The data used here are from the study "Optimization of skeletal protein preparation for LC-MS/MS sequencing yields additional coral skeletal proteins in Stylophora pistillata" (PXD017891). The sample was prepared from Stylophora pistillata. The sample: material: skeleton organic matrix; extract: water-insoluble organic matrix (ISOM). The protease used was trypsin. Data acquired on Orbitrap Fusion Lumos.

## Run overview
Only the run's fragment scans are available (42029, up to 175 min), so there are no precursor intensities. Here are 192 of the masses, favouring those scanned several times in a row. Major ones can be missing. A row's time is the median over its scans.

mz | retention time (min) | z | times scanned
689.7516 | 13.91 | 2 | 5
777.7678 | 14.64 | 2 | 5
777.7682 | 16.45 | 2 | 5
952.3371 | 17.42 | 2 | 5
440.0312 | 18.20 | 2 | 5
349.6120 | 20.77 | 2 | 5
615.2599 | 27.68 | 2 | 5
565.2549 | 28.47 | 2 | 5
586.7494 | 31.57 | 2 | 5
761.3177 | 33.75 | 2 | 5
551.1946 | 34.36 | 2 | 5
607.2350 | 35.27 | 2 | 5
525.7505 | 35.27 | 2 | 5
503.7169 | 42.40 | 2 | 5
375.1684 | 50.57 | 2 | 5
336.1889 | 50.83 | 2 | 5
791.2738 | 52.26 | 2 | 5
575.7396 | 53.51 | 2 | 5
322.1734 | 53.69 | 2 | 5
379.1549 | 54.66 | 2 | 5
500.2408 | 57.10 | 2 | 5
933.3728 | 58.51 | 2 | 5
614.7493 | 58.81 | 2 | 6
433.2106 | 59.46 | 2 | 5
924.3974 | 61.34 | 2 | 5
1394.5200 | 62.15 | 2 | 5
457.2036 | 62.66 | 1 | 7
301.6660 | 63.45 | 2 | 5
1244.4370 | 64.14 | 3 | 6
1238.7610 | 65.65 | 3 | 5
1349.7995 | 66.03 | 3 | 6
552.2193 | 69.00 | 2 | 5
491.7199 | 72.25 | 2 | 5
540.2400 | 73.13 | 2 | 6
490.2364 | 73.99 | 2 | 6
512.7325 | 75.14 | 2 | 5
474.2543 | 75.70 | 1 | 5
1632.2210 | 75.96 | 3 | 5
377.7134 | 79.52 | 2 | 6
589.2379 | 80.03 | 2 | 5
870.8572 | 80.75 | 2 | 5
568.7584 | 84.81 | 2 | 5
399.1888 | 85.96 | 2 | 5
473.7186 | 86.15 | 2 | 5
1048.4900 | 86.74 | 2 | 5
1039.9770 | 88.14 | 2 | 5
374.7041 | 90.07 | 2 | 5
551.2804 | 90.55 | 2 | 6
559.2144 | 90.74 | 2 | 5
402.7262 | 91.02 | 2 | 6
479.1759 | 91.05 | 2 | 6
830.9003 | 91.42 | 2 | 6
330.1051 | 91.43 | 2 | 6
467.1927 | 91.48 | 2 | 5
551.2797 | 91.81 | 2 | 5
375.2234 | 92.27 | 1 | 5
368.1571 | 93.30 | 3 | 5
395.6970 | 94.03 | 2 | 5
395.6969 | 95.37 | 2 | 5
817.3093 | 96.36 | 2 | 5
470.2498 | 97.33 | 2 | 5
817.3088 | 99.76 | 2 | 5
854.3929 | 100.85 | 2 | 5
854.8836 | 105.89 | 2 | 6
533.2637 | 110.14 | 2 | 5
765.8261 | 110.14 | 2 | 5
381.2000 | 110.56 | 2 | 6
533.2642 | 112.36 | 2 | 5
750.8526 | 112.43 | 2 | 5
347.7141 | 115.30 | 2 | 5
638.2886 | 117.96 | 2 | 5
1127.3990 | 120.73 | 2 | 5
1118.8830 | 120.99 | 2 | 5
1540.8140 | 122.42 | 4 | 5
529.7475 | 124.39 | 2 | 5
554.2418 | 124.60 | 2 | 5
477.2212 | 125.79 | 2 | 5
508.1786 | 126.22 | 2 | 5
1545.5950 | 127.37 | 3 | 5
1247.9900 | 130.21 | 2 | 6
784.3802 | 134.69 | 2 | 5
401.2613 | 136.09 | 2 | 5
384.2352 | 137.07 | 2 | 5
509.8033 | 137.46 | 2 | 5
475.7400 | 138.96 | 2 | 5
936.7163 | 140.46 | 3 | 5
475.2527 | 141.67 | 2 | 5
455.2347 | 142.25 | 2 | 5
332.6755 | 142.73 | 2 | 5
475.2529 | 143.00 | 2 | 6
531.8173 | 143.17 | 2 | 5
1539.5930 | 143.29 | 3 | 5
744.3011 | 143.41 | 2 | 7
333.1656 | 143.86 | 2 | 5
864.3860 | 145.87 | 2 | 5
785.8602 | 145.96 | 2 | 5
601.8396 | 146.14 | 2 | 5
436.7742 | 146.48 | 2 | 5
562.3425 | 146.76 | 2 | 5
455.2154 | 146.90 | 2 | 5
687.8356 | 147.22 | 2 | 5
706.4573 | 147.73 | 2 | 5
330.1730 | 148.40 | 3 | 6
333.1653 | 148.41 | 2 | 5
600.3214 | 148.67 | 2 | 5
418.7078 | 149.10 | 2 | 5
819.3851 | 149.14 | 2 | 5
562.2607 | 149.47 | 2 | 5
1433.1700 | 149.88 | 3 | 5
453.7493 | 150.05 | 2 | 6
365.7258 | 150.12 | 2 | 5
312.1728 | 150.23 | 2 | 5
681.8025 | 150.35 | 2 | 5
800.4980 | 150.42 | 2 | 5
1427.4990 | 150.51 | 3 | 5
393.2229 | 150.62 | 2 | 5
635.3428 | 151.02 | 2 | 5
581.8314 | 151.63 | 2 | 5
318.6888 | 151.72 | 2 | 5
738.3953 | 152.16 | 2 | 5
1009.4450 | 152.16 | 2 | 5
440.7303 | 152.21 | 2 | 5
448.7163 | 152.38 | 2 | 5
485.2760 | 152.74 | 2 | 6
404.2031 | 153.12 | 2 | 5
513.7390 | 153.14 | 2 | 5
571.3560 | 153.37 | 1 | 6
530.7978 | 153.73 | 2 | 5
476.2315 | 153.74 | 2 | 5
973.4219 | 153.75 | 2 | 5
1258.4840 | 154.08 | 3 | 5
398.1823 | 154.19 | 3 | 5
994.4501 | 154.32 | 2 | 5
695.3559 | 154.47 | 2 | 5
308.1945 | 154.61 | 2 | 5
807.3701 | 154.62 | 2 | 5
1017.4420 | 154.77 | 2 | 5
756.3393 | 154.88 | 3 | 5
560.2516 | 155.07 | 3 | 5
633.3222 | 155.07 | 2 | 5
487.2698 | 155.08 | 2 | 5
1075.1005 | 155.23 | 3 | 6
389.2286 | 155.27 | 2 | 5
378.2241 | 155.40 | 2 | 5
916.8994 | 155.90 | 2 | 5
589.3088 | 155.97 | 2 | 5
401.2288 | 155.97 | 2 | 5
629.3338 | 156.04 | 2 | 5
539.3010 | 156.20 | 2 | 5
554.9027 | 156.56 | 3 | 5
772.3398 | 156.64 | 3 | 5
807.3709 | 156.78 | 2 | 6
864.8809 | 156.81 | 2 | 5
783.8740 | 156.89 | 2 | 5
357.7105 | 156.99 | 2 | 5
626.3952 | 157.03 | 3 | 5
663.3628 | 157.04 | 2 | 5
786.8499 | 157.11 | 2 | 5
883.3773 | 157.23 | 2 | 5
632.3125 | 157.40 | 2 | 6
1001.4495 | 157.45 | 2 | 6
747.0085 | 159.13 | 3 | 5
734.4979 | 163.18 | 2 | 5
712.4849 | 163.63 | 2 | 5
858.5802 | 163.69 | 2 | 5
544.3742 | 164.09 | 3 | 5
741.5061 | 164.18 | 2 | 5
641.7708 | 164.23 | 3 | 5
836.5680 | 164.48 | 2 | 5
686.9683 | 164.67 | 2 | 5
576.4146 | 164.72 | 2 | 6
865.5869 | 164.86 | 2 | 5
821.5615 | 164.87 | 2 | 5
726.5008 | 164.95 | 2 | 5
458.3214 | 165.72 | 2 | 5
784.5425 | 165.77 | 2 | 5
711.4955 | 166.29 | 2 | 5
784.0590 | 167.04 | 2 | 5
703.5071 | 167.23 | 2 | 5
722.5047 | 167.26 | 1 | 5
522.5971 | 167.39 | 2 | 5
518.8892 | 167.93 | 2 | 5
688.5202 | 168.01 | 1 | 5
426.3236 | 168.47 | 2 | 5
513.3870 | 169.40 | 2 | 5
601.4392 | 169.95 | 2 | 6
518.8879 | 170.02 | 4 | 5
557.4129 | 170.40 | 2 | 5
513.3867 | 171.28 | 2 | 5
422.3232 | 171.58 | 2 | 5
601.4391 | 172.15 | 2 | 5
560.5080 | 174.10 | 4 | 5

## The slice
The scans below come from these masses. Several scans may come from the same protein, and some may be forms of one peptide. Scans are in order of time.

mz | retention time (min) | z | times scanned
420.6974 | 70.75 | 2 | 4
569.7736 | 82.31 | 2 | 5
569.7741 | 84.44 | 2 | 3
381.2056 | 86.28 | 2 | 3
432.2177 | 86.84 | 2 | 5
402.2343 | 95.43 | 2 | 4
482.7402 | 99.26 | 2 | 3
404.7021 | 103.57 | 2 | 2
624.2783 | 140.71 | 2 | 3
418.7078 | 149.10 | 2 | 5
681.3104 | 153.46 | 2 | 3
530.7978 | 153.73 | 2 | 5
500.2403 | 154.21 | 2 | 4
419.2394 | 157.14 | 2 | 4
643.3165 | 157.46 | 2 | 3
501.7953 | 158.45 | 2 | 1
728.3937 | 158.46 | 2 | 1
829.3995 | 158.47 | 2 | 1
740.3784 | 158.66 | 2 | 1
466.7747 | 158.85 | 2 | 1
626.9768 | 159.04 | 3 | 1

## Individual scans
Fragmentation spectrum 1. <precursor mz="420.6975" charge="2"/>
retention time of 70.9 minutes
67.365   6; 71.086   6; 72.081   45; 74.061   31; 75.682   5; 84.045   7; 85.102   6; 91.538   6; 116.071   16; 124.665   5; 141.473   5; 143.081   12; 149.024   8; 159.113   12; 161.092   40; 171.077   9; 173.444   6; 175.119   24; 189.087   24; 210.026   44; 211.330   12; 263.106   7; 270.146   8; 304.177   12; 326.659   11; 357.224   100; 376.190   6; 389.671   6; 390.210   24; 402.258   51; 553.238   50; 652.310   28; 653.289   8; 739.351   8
Peptide matches:
#1 TSVM(diox)SQR (0.90)
Source protein: Uncharacterized protein (AWC38_SpisGene13927, A0A2B4RVF2)
Peak identities:
175.119,y1
390.210,y3
553.238,y4
652.310,y5
326.659,y5^2
189.087,b2
171.077,b2-H2O
270.146,b3-H2O
74.061,a1
161.092,a2
263.106,VM(diox) internal
72.081,immonium V
84.045,immonium Q-NH3

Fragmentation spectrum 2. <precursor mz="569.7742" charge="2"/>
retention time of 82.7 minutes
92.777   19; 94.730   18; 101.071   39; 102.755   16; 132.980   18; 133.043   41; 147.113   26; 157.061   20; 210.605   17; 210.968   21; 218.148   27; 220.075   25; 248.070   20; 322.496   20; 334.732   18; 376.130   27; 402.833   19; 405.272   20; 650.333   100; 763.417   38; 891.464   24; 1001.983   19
Peptide matches:
#1 C(cam)SQITTTEAK (0.80)
#2 C(cam)SQTTITEAK (0.20)
Source protein: Uncharacterized protein (AWC38_SpisGene13927, A0A2B4RVF2), if the peptide is right
Peak identities (first sequence):
147.113,y1
218.148,y2
650.333,y6
763.417,y7
891.464,y8
248.070,b2
376.130,b3
133.043,a1
220.075,a2
101.071,immonium Q

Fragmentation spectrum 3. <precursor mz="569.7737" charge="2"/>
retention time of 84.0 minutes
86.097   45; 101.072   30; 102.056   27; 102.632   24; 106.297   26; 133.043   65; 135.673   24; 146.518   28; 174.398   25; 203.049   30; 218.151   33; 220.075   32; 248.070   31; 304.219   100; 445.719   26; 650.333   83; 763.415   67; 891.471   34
Peptide matches:
#1 C(cam)SQITTTEAK (0.50)
#2 C(cam)SQTTITEAK (0.40)
Source protein: Uncharacterized protein (AWC38_SpisGene13927, A0A2B4RVF2), if the peptide is right
Peak identities (first sequence):
218.151,y2
650.333,y6
763.415,y7
891.471,y8
248.070,b2
133.043,a1
220.075,a2
86.097,immonium L/I
101.072,immonium Q
102.056,immonium E

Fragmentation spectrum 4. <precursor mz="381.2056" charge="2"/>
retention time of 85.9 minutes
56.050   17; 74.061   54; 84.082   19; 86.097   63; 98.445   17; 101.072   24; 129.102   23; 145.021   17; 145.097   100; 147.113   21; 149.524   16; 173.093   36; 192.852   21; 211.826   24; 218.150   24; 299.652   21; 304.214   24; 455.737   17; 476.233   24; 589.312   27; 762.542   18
Peptide matches:
#1 TAIEEAK (0.95)
Source protein: Matrilin-3 (MATN3, A0A2B4SV97)
Peak identities:
147.113,y1
218.150,y2
476.233,y4
589.312,y5
173.093,b2
129.102,y1-H2O
74.061,a1
145.097,a2
84.082,immonium K-NH3
86.097,immonium L/I

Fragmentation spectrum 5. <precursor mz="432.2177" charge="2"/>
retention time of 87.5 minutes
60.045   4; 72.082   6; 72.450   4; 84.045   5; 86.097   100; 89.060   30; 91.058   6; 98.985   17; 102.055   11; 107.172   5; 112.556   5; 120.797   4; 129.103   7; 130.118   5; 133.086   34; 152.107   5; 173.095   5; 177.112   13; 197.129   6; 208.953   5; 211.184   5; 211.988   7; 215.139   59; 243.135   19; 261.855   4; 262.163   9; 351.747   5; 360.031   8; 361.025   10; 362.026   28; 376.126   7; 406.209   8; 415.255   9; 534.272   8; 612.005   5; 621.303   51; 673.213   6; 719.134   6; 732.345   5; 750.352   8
Peptide matches:
#1 LESGAC(cam)VK (0.95)
Source protein: Uncharacterized protein (AWC38_SpisGene13927, A0A2B4RVF2)
Peak identities:
406.209,y3
534.272,y5
621.303,y6
750.352,y7
243.135,b2
129.103,y1-H2O
215.139,a2
376.126,SGAC(cam) internal
60.045,immonium S
72.082,immonium V
84.045,immonium E-H2O
86.097,immonium L/I
102.055,immonium E

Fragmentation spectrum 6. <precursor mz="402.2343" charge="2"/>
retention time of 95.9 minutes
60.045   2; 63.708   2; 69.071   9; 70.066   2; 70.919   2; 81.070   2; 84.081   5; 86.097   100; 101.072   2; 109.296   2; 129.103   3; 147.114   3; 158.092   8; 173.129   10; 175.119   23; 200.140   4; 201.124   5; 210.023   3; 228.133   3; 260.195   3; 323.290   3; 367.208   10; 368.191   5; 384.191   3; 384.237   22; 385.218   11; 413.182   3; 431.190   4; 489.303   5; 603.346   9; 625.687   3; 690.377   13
Peptide matches:
#1 ISNTQLK (0.98)
Source protein: carbonic anhydrase (CA2, C0IX24)
Peak identities:
147.114,y1
260.195,y2
489.303,y4
603.346,y5
690.377,y6
201.124,b2
129.103,y1-H2O
173.129,a2
431.190,SNTQ internal
60.045,immonium S
84.081,immonium K-NH3
86.097,immonium L/I
101.072,immonium Q

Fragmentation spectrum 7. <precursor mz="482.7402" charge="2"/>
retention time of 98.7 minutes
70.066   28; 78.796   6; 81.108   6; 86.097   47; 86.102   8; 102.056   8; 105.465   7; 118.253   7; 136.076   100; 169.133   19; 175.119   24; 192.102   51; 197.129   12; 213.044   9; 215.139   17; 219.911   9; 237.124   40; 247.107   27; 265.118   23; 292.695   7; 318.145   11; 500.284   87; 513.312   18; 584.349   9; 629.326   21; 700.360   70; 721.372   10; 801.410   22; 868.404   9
Peptide matches:
#1 YTAEPVER (0.99)
Source protein: Apolipophorin (2, A0A2B4RUI0)
Peak identities:
175.119,y1
500.284,y4
629.326,y5
700.360,y6
801.410,y7
265.118,b2
247.107,b2-H2O
318.145,b3-H2O
237.124,a2
169.133,PV-CO internal
197.129,PV internal
70.066,immonium P
102.056,immonium E
136.076,immonium Y

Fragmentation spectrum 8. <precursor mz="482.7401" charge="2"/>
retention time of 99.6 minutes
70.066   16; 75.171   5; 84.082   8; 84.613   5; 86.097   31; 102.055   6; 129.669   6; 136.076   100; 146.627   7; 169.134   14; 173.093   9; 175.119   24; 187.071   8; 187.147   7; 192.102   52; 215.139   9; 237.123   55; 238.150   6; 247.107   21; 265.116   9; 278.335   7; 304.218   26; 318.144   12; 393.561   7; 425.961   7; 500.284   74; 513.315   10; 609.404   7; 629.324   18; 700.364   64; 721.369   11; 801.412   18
Same precursor as scan 7. Recurring here: that scan's b2, y1, y4, y5, y6 and y7.
Peptide matches:
#1 YTAEPVER (0.99)
Source protein: Apolipophorin (2, A0A2B4RUI0)
Peak identities:
175.119,y1
500.284,y4
629.324,y5
700.364,y6
801.412,y7
265.116,b2
247.107,b2-H2O
318.144,b3-H2O
237.123,a2
173.093,TA internal
70.066,immonium P
102.055,immonium E
136.076,immonium Y

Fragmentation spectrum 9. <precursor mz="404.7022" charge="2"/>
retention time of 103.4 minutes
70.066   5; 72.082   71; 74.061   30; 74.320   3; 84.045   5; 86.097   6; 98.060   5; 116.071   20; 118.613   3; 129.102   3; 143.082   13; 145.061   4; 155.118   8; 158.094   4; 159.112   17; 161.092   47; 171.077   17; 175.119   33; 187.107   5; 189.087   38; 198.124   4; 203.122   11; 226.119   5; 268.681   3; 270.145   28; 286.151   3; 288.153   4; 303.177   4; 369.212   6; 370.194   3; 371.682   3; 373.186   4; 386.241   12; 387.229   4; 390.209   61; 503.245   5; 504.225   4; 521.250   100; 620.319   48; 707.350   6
Against scan 1, this peptide measures about 31.99 Da lighter. The peaks in common include scan 1's b2, y1 and y3. Moved by the same mass: scan 1's y4 to 521.250, y5 to 620.319.
Peptide matches:
#1 TSVMSQR (0.99)
Source protein: Uncharacterized protein (AWC38_SpisGene13927, A0A2B4RVF2)
Peak identities:
175.119,y1
303.177,y2
390.209,y3
521.250,y4
620.319,y5
707.350,y6
189.087,b2
288.153,b3
158.094,y1-NH3
286.151,y2-NH3
373.186,y3-NH3
504.225,y4-NH3
171.077,b2-H2O
270.145,b3-H2O
74.061,a1
161.092,a2
159.112,SV-CO internal
187.107,SV internal
72.082,immonium V
84.045,immonium Q-NH3

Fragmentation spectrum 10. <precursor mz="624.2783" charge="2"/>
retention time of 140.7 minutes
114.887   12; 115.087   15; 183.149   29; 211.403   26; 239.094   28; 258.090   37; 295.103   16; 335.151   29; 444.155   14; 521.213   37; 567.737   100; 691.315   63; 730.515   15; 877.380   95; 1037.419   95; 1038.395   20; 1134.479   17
Peptide matches:
#1 IPC(cam)GQ(deam)GLGEC(cam)R (0.98)
Source protein: Uncharacterized protein (AWC38_SpisGene13927, A0A2B4RVF2)
Peak identities:
335.151,y2
521.213,y4
691.315,y6
877.380,y8
1037.419,y9
1134.479,y10
567.737,y10^2
183.149,a2
258.090,PC(cam) internal
444.155,PC(cam)GQ(deam) internal

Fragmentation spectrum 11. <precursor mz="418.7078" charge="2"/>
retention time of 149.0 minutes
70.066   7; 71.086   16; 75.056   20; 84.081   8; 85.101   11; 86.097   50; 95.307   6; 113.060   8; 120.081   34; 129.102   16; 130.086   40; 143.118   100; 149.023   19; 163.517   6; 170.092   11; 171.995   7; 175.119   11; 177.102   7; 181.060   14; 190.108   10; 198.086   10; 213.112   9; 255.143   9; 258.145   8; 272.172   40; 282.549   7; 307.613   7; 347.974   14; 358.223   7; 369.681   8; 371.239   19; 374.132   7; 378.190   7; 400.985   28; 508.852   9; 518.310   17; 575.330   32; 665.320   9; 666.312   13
Peptide matches:
#1 NM(ox)GFVPR (0.99)
Source protein: Apolipophorin (2, A0A2B4RUI0)
Peak identities:
175.119,y1
272.172,y2
371.239,y3
518.310,y4
575.330,y5
255.143,y2-NH3
198.086,b2-CH4SO
70.066,immonium P
120.081,immonium F

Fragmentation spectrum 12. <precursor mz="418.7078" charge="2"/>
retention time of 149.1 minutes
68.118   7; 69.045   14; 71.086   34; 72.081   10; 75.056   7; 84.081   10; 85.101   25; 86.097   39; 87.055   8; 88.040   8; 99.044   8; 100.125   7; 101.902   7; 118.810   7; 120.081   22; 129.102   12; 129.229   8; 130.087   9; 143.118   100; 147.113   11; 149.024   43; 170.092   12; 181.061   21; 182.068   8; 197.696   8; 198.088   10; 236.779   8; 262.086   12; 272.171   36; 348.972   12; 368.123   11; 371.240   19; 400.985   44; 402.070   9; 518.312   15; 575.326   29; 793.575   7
The same precursor as scan 11 and at about the same time. Recurring here: that scan's y2, y3, y4 and y5.
Peptide matches:
#1 NM(ox)GFVPR (0.98)
Source protein: Apolipophorin (2, A0A2B4RUI0)
Peak identities:
272.171,y2
371.240,y3
518.312,y4
575.326,y5
262.086,b2
198.088,b2-CH4SO
87.055,a1
72.081,immonium V
120.081,immonium F

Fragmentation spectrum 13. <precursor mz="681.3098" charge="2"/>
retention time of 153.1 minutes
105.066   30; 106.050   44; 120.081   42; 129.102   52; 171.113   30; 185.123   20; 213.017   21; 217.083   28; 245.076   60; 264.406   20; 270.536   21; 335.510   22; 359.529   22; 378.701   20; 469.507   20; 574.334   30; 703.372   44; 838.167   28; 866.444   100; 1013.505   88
Peptide matches:
#1 SNM(ox)FYEQSLAR (0.90)
Source protein: Apolipophorin (2, A0A2B4RUI0)
Peak identities:
574.334,y5
703.372,y6
866.444,y7
1013.505,y8
120.081,immonium F

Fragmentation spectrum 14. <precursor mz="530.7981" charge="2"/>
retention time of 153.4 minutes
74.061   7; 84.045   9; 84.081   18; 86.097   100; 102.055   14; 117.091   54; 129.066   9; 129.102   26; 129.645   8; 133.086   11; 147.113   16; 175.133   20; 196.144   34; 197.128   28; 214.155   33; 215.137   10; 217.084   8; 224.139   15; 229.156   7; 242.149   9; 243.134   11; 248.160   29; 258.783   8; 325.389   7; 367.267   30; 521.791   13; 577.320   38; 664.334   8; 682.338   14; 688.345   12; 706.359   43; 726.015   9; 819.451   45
Peptide matches:
#1 QILESEITK (0.99)
Source protein: Apolipophorin (2, A0A2B4RUI0)
Peak identities:
147.113,y1
248.160,y2
577.320,y5
706.359,y6
819.451,y7
242.149,b2
129.102,y1-H2O
688.345,y6-H2O
224.139,b2-H2O
682.338,b6-H2O
214.155,a2
521.791,precursor-H2O^2
197.128,IT-H2O internal
215.137,IT internal
217.084,ES internal
243.134,LE internal
74.061,immonium T
84.045,immonium E-H2O
84.081,immonium K-NH3
86.097,immonium L/I
102.055,immonium E

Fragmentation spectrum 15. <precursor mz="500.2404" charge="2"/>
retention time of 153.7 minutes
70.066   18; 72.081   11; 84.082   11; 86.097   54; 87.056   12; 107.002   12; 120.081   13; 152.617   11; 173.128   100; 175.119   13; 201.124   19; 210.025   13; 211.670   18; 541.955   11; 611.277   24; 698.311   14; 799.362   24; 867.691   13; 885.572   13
Peptide matches:
#1 SLTSSFSDR (0.99)
Source protein: Matrilin-3 (MATN3, A0A2B4SV97)
Peak identities:
175.119,y1
611.277,y5
698.311,y6
799.362,y7
201.124,b2
173.128,a2
86.097,immonium L/I
120.081,immonium F

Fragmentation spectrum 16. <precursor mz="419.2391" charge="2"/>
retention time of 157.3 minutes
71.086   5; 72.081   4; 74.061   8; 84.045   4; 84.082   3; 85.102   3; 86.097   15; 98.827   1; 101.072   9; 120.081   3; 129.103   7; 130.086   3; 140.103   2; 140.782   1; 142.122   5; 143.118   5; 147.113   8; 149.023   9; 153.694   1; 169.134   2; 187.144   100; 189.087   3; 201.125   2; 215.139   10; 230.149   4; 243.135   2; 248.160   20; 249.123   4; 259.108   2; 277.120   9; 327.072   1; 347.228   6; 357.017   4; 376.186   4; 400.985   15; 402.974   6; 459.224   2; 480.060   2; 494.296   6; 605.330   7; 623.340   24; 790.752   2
Peptide matches:
#1 TIEFVTK (0.99)
Source protein: Apolipophorin (2, A0A2B4RUI0)
Peak identities:
147.113,y1
248.160,y2
347.228,y3
494.296,y4
623.340,y5
215.139,b2
129.103,y1-H2O
130.086,y1-NH3
230.149,y2-H2O
605.330,y5-H2O
74.061,a1
187.144,a2
201.125,VT internal
243.135,IE internal
249.123,EF-CO internal
259.108,EF-H2O internal
277.120,EF internal
376.186,EFV internal
72.081,immonium V
84.045,immonium E-H2O
84.082,immonium K-NH3
86.097,immonium L/I
120.081,immonium F

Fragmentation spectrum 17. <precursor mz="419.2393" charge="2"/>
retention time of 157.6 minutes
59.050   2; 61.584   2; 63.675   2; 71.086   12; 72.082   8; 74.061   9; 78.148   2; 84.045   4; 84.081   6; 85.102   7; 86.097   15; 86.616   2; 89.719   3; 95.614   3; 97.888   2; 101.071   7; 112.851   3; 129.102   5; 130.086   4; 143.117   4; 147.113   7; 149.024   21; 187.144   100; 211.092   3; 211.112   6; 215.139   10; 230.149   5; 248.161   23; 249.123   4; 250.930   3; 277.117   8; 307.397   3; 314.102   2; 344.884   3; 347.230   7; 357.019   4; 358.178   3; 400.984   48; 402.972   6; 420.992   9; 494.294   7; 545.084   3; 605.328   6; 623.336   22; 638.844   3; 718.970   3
Same precursor as scan 16 and at about the same time. The peaks in common include scan 16's b2, y1, y2, y3, y4 and y5.
Peptide matches:
#1 TIEFVTK (0.99)
Source protein: Apolipophorin (2, A0A2B4RUI0)
Peak identities:
147.113,y1
248.161,y2
347.230,y3
494.294,y4
623.336,y5
215.139,b2
129.102,y1-H2O
130.086,y1-NH3
230.149,y2-H2O
605.328,y5-H2O
74.061,a1
187.144,a2
249.123,EF-CO internal
277.117,EF internal
72.082,immonium V
84.045,immonium E-H2O
84.081,immonium K-NH3
86.097,immonium L/I

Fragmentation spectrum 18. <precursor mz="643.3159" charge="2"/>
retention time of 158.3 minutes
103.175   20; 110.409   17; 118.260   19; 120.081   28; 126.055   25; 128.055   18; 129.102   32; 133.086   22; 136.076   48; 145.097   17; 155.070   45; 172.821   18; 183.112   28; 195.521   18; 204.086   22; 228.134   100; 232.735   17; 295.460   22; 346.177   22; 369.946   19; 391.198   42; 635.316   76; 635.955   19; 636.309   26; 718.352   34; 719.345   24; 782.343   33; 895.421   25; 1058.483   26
Peptide matches:
#1 LNYLM(ox)PYNNK (0.80)
Source protein: carbonic anhydrase (CA2, C0IX24), if the peptide is right
Peak identities:
635.316,y5
782.343,y6
895.421,y7
1058.483,y8
228.134,b2
391.198,b3
129.102,y1-H2O
718.352,y6-CH4SO
136.076,immonium Y

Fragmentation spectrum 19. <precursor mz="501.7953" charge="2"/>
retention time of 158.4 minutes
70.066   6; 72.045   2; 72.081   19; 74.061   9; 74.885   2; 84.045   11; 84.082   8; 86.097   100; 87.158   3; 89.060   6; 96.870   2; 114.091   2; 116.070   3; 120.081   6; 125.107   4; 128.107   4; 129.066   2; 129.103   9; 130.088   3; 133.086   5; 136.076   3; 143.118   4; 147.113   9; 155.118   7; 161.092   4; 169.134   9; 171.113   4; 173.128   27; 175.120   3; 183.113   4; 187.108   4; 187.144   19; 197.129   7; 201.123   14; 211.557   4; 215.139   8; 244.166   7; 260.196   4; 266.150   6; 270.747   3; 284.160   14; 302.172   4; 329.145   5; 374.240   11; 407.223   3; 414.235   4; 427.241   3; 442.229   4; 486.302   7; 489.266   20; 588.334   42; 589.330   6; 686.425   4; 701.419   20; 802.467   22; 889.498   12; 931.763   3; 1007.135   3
Peptide matches:
#1 LSTLVDNIK (0.99)
Source protein: Matrilin-3 (MATN3, A0A2B4SV97)
Peak identities:
147.113,y1
260.196,y2
374.240,y3
489.266,y4
588.334,y5
701.419,y6
802.467,y7
889.498,y8
201.123,b2
302.172,b3
129.103,y1-H2O
130.088,y1-NH3
183.113,b2-H2O
284.160,b3-H2O
173.128,a2
187.144,TL-CO internal
197.129,TL-H2O internal
215.139,TL internal
329.145,VDN internal
442.229,LVDN internal
72.081,immonium V
74.061,immonium T
84.082,immonium K-NH3
86.097,immonium L/I

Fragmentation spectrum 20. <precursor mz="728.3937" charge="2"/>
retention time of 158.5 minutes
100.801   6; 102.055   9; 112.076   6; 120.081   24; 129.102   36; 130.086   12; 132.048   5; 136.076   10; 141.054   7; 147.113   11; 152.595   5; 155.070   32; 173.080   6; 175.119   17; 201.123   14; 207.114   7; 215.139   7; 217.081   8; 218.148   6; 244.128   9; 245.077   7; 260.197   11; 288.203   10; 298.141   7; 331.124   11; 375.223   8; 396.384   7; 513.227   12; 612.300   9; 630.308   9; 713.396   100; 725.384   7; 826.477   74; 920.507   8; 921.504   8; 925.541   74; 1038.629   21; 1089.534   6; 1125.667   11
Peptide matches:
#1 GGTDSLVLPAQELR (0.99)
Source protein: Matrilin-3 (MATN3, A0A2B4SV97)
Peak identities:
175.119,y1
288.203,y2
713.396,y6
826.477,y7
925.541,y8
1038.629,y9
1125.667,y10
331.124,b4
630.308,b7
513.227,b6-H2O
612.300,b7-H2O
725.384,b8-H2O
201.123,SL internal
217.081,TD internal
102.055,immonium E

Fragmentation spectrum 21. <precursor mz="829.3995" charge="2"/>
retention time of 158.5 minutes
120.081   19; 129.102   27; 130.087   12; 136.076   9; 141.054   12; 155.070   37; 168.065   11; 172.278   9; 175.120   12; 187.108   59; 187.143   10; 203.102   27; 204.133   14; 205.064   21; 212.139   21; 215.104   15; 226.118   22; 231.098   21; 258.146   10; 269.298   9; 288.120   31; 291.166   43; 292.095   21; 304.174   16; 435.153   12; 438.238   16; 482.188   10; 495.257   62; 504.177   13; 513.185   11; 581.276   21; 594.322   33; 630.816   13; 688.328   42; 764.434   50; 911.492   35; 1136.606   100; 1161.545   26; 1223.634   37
Peptide matches:
#1 TEGM(ox)SPQFGLVGFSGK (0.99)
Source protein: Apolipophorin (2, A0A2B4RUI0)
Peak identities:
204.133,y2
291.166,y3
438.238,y4
495.257,y5
594.322,y6
764.434,y8
911.492,y9
1136.606,y11
1223.634,y12
231.098,b2
288.120,b3
435.153,b4
129.102,y1-H2O
130.087,y1-NH3
187.108,y2-NH3
504.177,b5-H2O
203.102,a2
205.064,GM(ox) internal
226.118,PQ internal
292.095,GM(ox)S internal
120.081,immonium F

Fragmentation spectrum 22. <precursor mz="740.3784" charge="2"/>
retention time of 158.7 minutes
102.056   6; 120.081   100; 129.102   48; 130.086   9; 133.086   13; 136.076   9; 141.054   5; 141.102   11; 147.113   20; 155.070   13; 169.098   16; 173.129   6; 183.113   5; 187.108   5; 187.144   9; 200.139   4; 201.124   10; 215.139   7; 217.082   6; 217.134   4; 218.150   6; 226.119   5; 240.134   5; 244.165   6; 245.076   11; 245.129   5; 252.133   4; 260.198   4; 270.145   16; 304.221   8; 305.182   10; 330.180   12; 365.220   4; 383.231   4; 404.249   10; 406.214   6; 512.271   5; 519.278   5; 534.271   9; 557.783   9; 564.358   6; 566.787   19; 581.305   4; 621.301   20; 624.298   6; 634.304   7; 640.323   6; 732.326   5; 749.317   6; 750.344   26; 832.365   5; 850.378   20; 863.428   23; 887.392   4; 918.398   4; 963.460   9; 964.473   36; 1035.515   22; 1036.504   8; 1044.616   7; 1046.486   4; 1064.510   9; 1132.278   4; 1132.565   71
Relative to scan 5, the neutral mass is about 616.32 Da heavier. Shared peaks include scan 5's y3, y5, y6 and y7.
Peptide matches:
#1 LSFPATLESGAC(cam)VK (0.99)
Source protein: Uncharacterized protein (AWC38_SpisGene13927, A0A2B4RVF2)
Peak identities:
147.113,y1
406.214,y3
534.271,y5
621.301,y6
750.344,y7
863.428,y8
964.473,y9
1035.515,y10
1132.565,y11
566.787,y11^2
640.323,y12^2
201.124,b2
129.102,y1-H2O
130.086,y1-NH3
732.326,y7-H2O
557.783,y11-H2O^2
183.113,b2-H2O
330.180,b3-H2O
173.129,a2
141.102,PA-CO internal
169.098,PA internal
187.144,TL-CO internal
215.139,TL internal
217.082,ES internal
217.134,FP-CO internal
245.129,FP internal
252.133,PAT-H2O internal
270.145,PAT internal
383.231,PATL internal
512.271,PATLE internal
102.056,immonium E
120.081,immonium F

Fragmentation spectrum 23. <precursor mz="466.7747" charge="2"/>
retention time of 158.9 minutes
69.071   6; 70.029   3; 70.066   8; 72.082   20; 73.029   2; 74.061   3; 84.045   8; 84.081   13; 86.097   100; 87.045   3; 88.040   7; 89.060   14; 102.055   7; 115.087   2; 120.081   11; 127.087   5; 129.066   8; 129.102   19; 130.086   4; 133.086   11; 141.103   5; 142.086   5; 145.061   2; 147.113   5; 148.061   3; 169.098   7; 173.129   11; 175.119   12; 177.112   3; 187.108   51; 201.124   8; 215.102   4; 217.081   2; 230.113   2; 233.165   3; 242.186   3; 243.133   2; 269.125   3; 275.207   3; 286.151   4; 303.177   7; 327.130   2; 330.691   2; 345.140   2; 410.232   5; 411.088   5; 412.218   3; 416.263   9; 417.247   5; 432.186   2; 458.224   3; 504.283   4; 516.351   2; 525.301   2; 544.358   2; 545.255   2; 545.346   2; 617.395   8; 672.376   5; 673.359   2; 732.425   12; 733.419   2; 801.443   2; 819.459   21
Against scan 6, this peptide measures about 129.08 Da heavier. Recurring here: that scan's b2 and y1. Shifted by that mass: scan 6's y5 to 732.425 (y6 here), y6 to 819.459 (y7 here).
Peptide matches:
#1 ISN(deam)TQLKK (0.99)
Source protein: carbonic anhydrase (CA2, C0IX24)
Peak identities:
147.113,y1
275.207,y2
516.351,y4
617.395,y5
732.425,y6
819.459,y7
410.232,y7^2
201.124,b2
545.255,b5
129.102,y1-H2O
130.086,y1-NH3
801.443,y7-H2O
173.129,a2
327.130,N(deam)TQ-H2O internal
345.140,N(deam)TQ internal
458.224,N(deam)TQL internal
74.061,immonium T
84.045,immonium Q-NH3
84.081,immonium K-NH3
86.097,immonium L/I

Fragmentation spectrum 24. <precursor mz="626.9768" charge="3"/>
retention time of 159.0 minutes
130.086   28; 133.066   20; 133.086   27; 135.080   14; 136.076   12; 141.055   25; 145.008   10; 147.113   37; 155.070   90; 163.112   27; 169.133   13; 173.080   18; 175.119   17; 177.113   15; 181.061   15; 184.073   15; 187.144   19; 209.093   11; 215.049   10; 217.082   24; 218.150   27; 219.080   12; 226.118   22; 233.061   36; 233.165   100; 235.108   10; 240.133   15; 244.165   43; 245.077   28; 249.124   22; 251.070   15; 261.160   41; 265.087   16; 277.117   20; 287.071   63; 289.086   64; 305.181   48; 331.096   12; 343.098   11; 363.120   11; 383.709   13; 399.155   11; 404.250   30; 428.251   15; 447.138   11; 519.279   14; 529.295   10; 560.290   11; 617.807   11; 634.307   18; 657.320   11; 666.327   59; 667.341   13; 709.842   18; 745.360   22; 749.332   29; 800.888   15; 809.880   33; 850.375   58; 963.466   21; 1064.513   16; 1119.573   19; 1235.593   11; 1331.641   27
Peptide matches:
#1 IFEASPN(deam)GEKEFTPSPK (0.99)
Source protein: Apolipophorin (2, A0A2B4RUI0)
Peak identities:
147.113,y1
244.165,y2
428.251,y4
529.295,y5
1119.573,y10
560.290,y10^2
617.807,y11^2
1331.641,y12
666.327,y12^2
709.842,y13^2
745.360,y14^2
809.880,y15^2
261.160,b2
130.086,y1-NH3
657.320,y12-H2O^2
800.888,y15-H2O^2
233.165,a2

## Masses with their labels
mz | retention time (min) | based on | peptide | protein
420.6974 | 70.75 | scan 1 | TSVM(diox)SQR | Uncharacterized protein (A0A2B4RVF2)
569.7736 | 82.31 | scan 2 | C(cam)SQITTTEAK (uncertain) | Uncharacterized protein (A0A2B4RVF2), if the peptide is right
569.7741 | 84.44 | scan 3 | C(cam)SQITTTEAK (uncertain) | Uncharacterized protein (A0A2B4RVF2), if the peptide is right
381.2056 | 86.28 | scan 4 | TAIEEAK | MATN3
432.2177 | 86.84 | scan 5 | LESGAC(cam)VK | Uncharacterized protein (A0A2B4RVF2)
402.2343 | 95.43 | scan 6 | ISNTQLK | CA2
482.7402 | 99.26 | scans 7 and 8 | YTAEPVER | Apolipophorin (A0A2B4RUI0)
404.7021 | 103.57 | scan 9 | TSVMSQR | Uncharacterized protein (A0A2B4RVF2)
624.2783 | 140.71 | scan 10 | IPC(cam)GQ(deam)GLGEC(cam)R | Uncharacterized protein (A0A2B4RVF2)
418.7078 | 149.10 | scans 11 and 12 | NM(ox)GFVPR | Apolipophorin (A0A2B4RUI0)
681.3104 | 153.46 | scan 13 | SNM(ox)FYEQSLAR | Apolipophorin (A0A2B4RUI0)
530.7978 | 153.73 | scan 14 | QILESEITK | Apolipophorin (A0A2B4RUI0)
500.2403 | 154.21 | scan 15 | SLTSSFSDR | MATN3
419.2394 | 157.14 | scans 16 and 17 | TIEFVTK | Apolipophorin (A0A2B4RUI0)
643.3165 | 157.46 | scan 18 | LNYLM(ox)PYNNK (uncertain) | CA2, if the peptide is right
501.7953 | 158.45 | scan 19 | LSTLVDNIK | MATN3
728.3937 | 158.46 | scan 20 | GGTDSLVLPAQELR | MATN3
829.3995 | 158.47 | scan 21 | TEGM(ox)SPQFGLVGFSGK | Apolipophorin (A0A2B4RUI0)
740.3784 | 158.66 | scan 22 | LSFPATLESGAC(cam)VK | Uncharacterized protein (A0A2B4RVF2)
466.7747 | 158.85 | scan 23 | ISN(deam)TQLKK | CA2
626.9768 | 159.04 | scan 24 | IFEASPN(deam)GEKEFTPSPK | Apolipophorin (A0A2B4RUI0)

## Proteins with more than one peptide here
- Scans 1, 5, 9, 10 and 22: 4 peptides of Uncharacterized protein (AWC38_SpisGene13927, A0A2B4RVF2). These scans cover residues 89-102 and 135-152 of its 184 residues. Scans 2 and 3 may belong here too.
- Scans 4, 15, 19 and 20: 4 peptides of Matrilin-3 (MATN3, A0A2B4SV97). These scans cover residues 54-62, 82-90, 116-122 and 147-160 of its 273 residues.
- Scans 6 and 23: 2 peptides of carbonic anhydrase (CA2, C0IX24). These scans cover residues 271-278 of its 316 residues. Scan 18 may belong here too.
- Scans 7, 8, 11, 12, 13, 14, 16, 17, 21 and 24: 7 peptides of Apolipophorin (2, A0A2B4RUI0). These scans cover residues 87-103, 180-188, 288-298, 1631-1637, 2232-2239, 2746-2761 and 2791-2797 of its 2976 residues.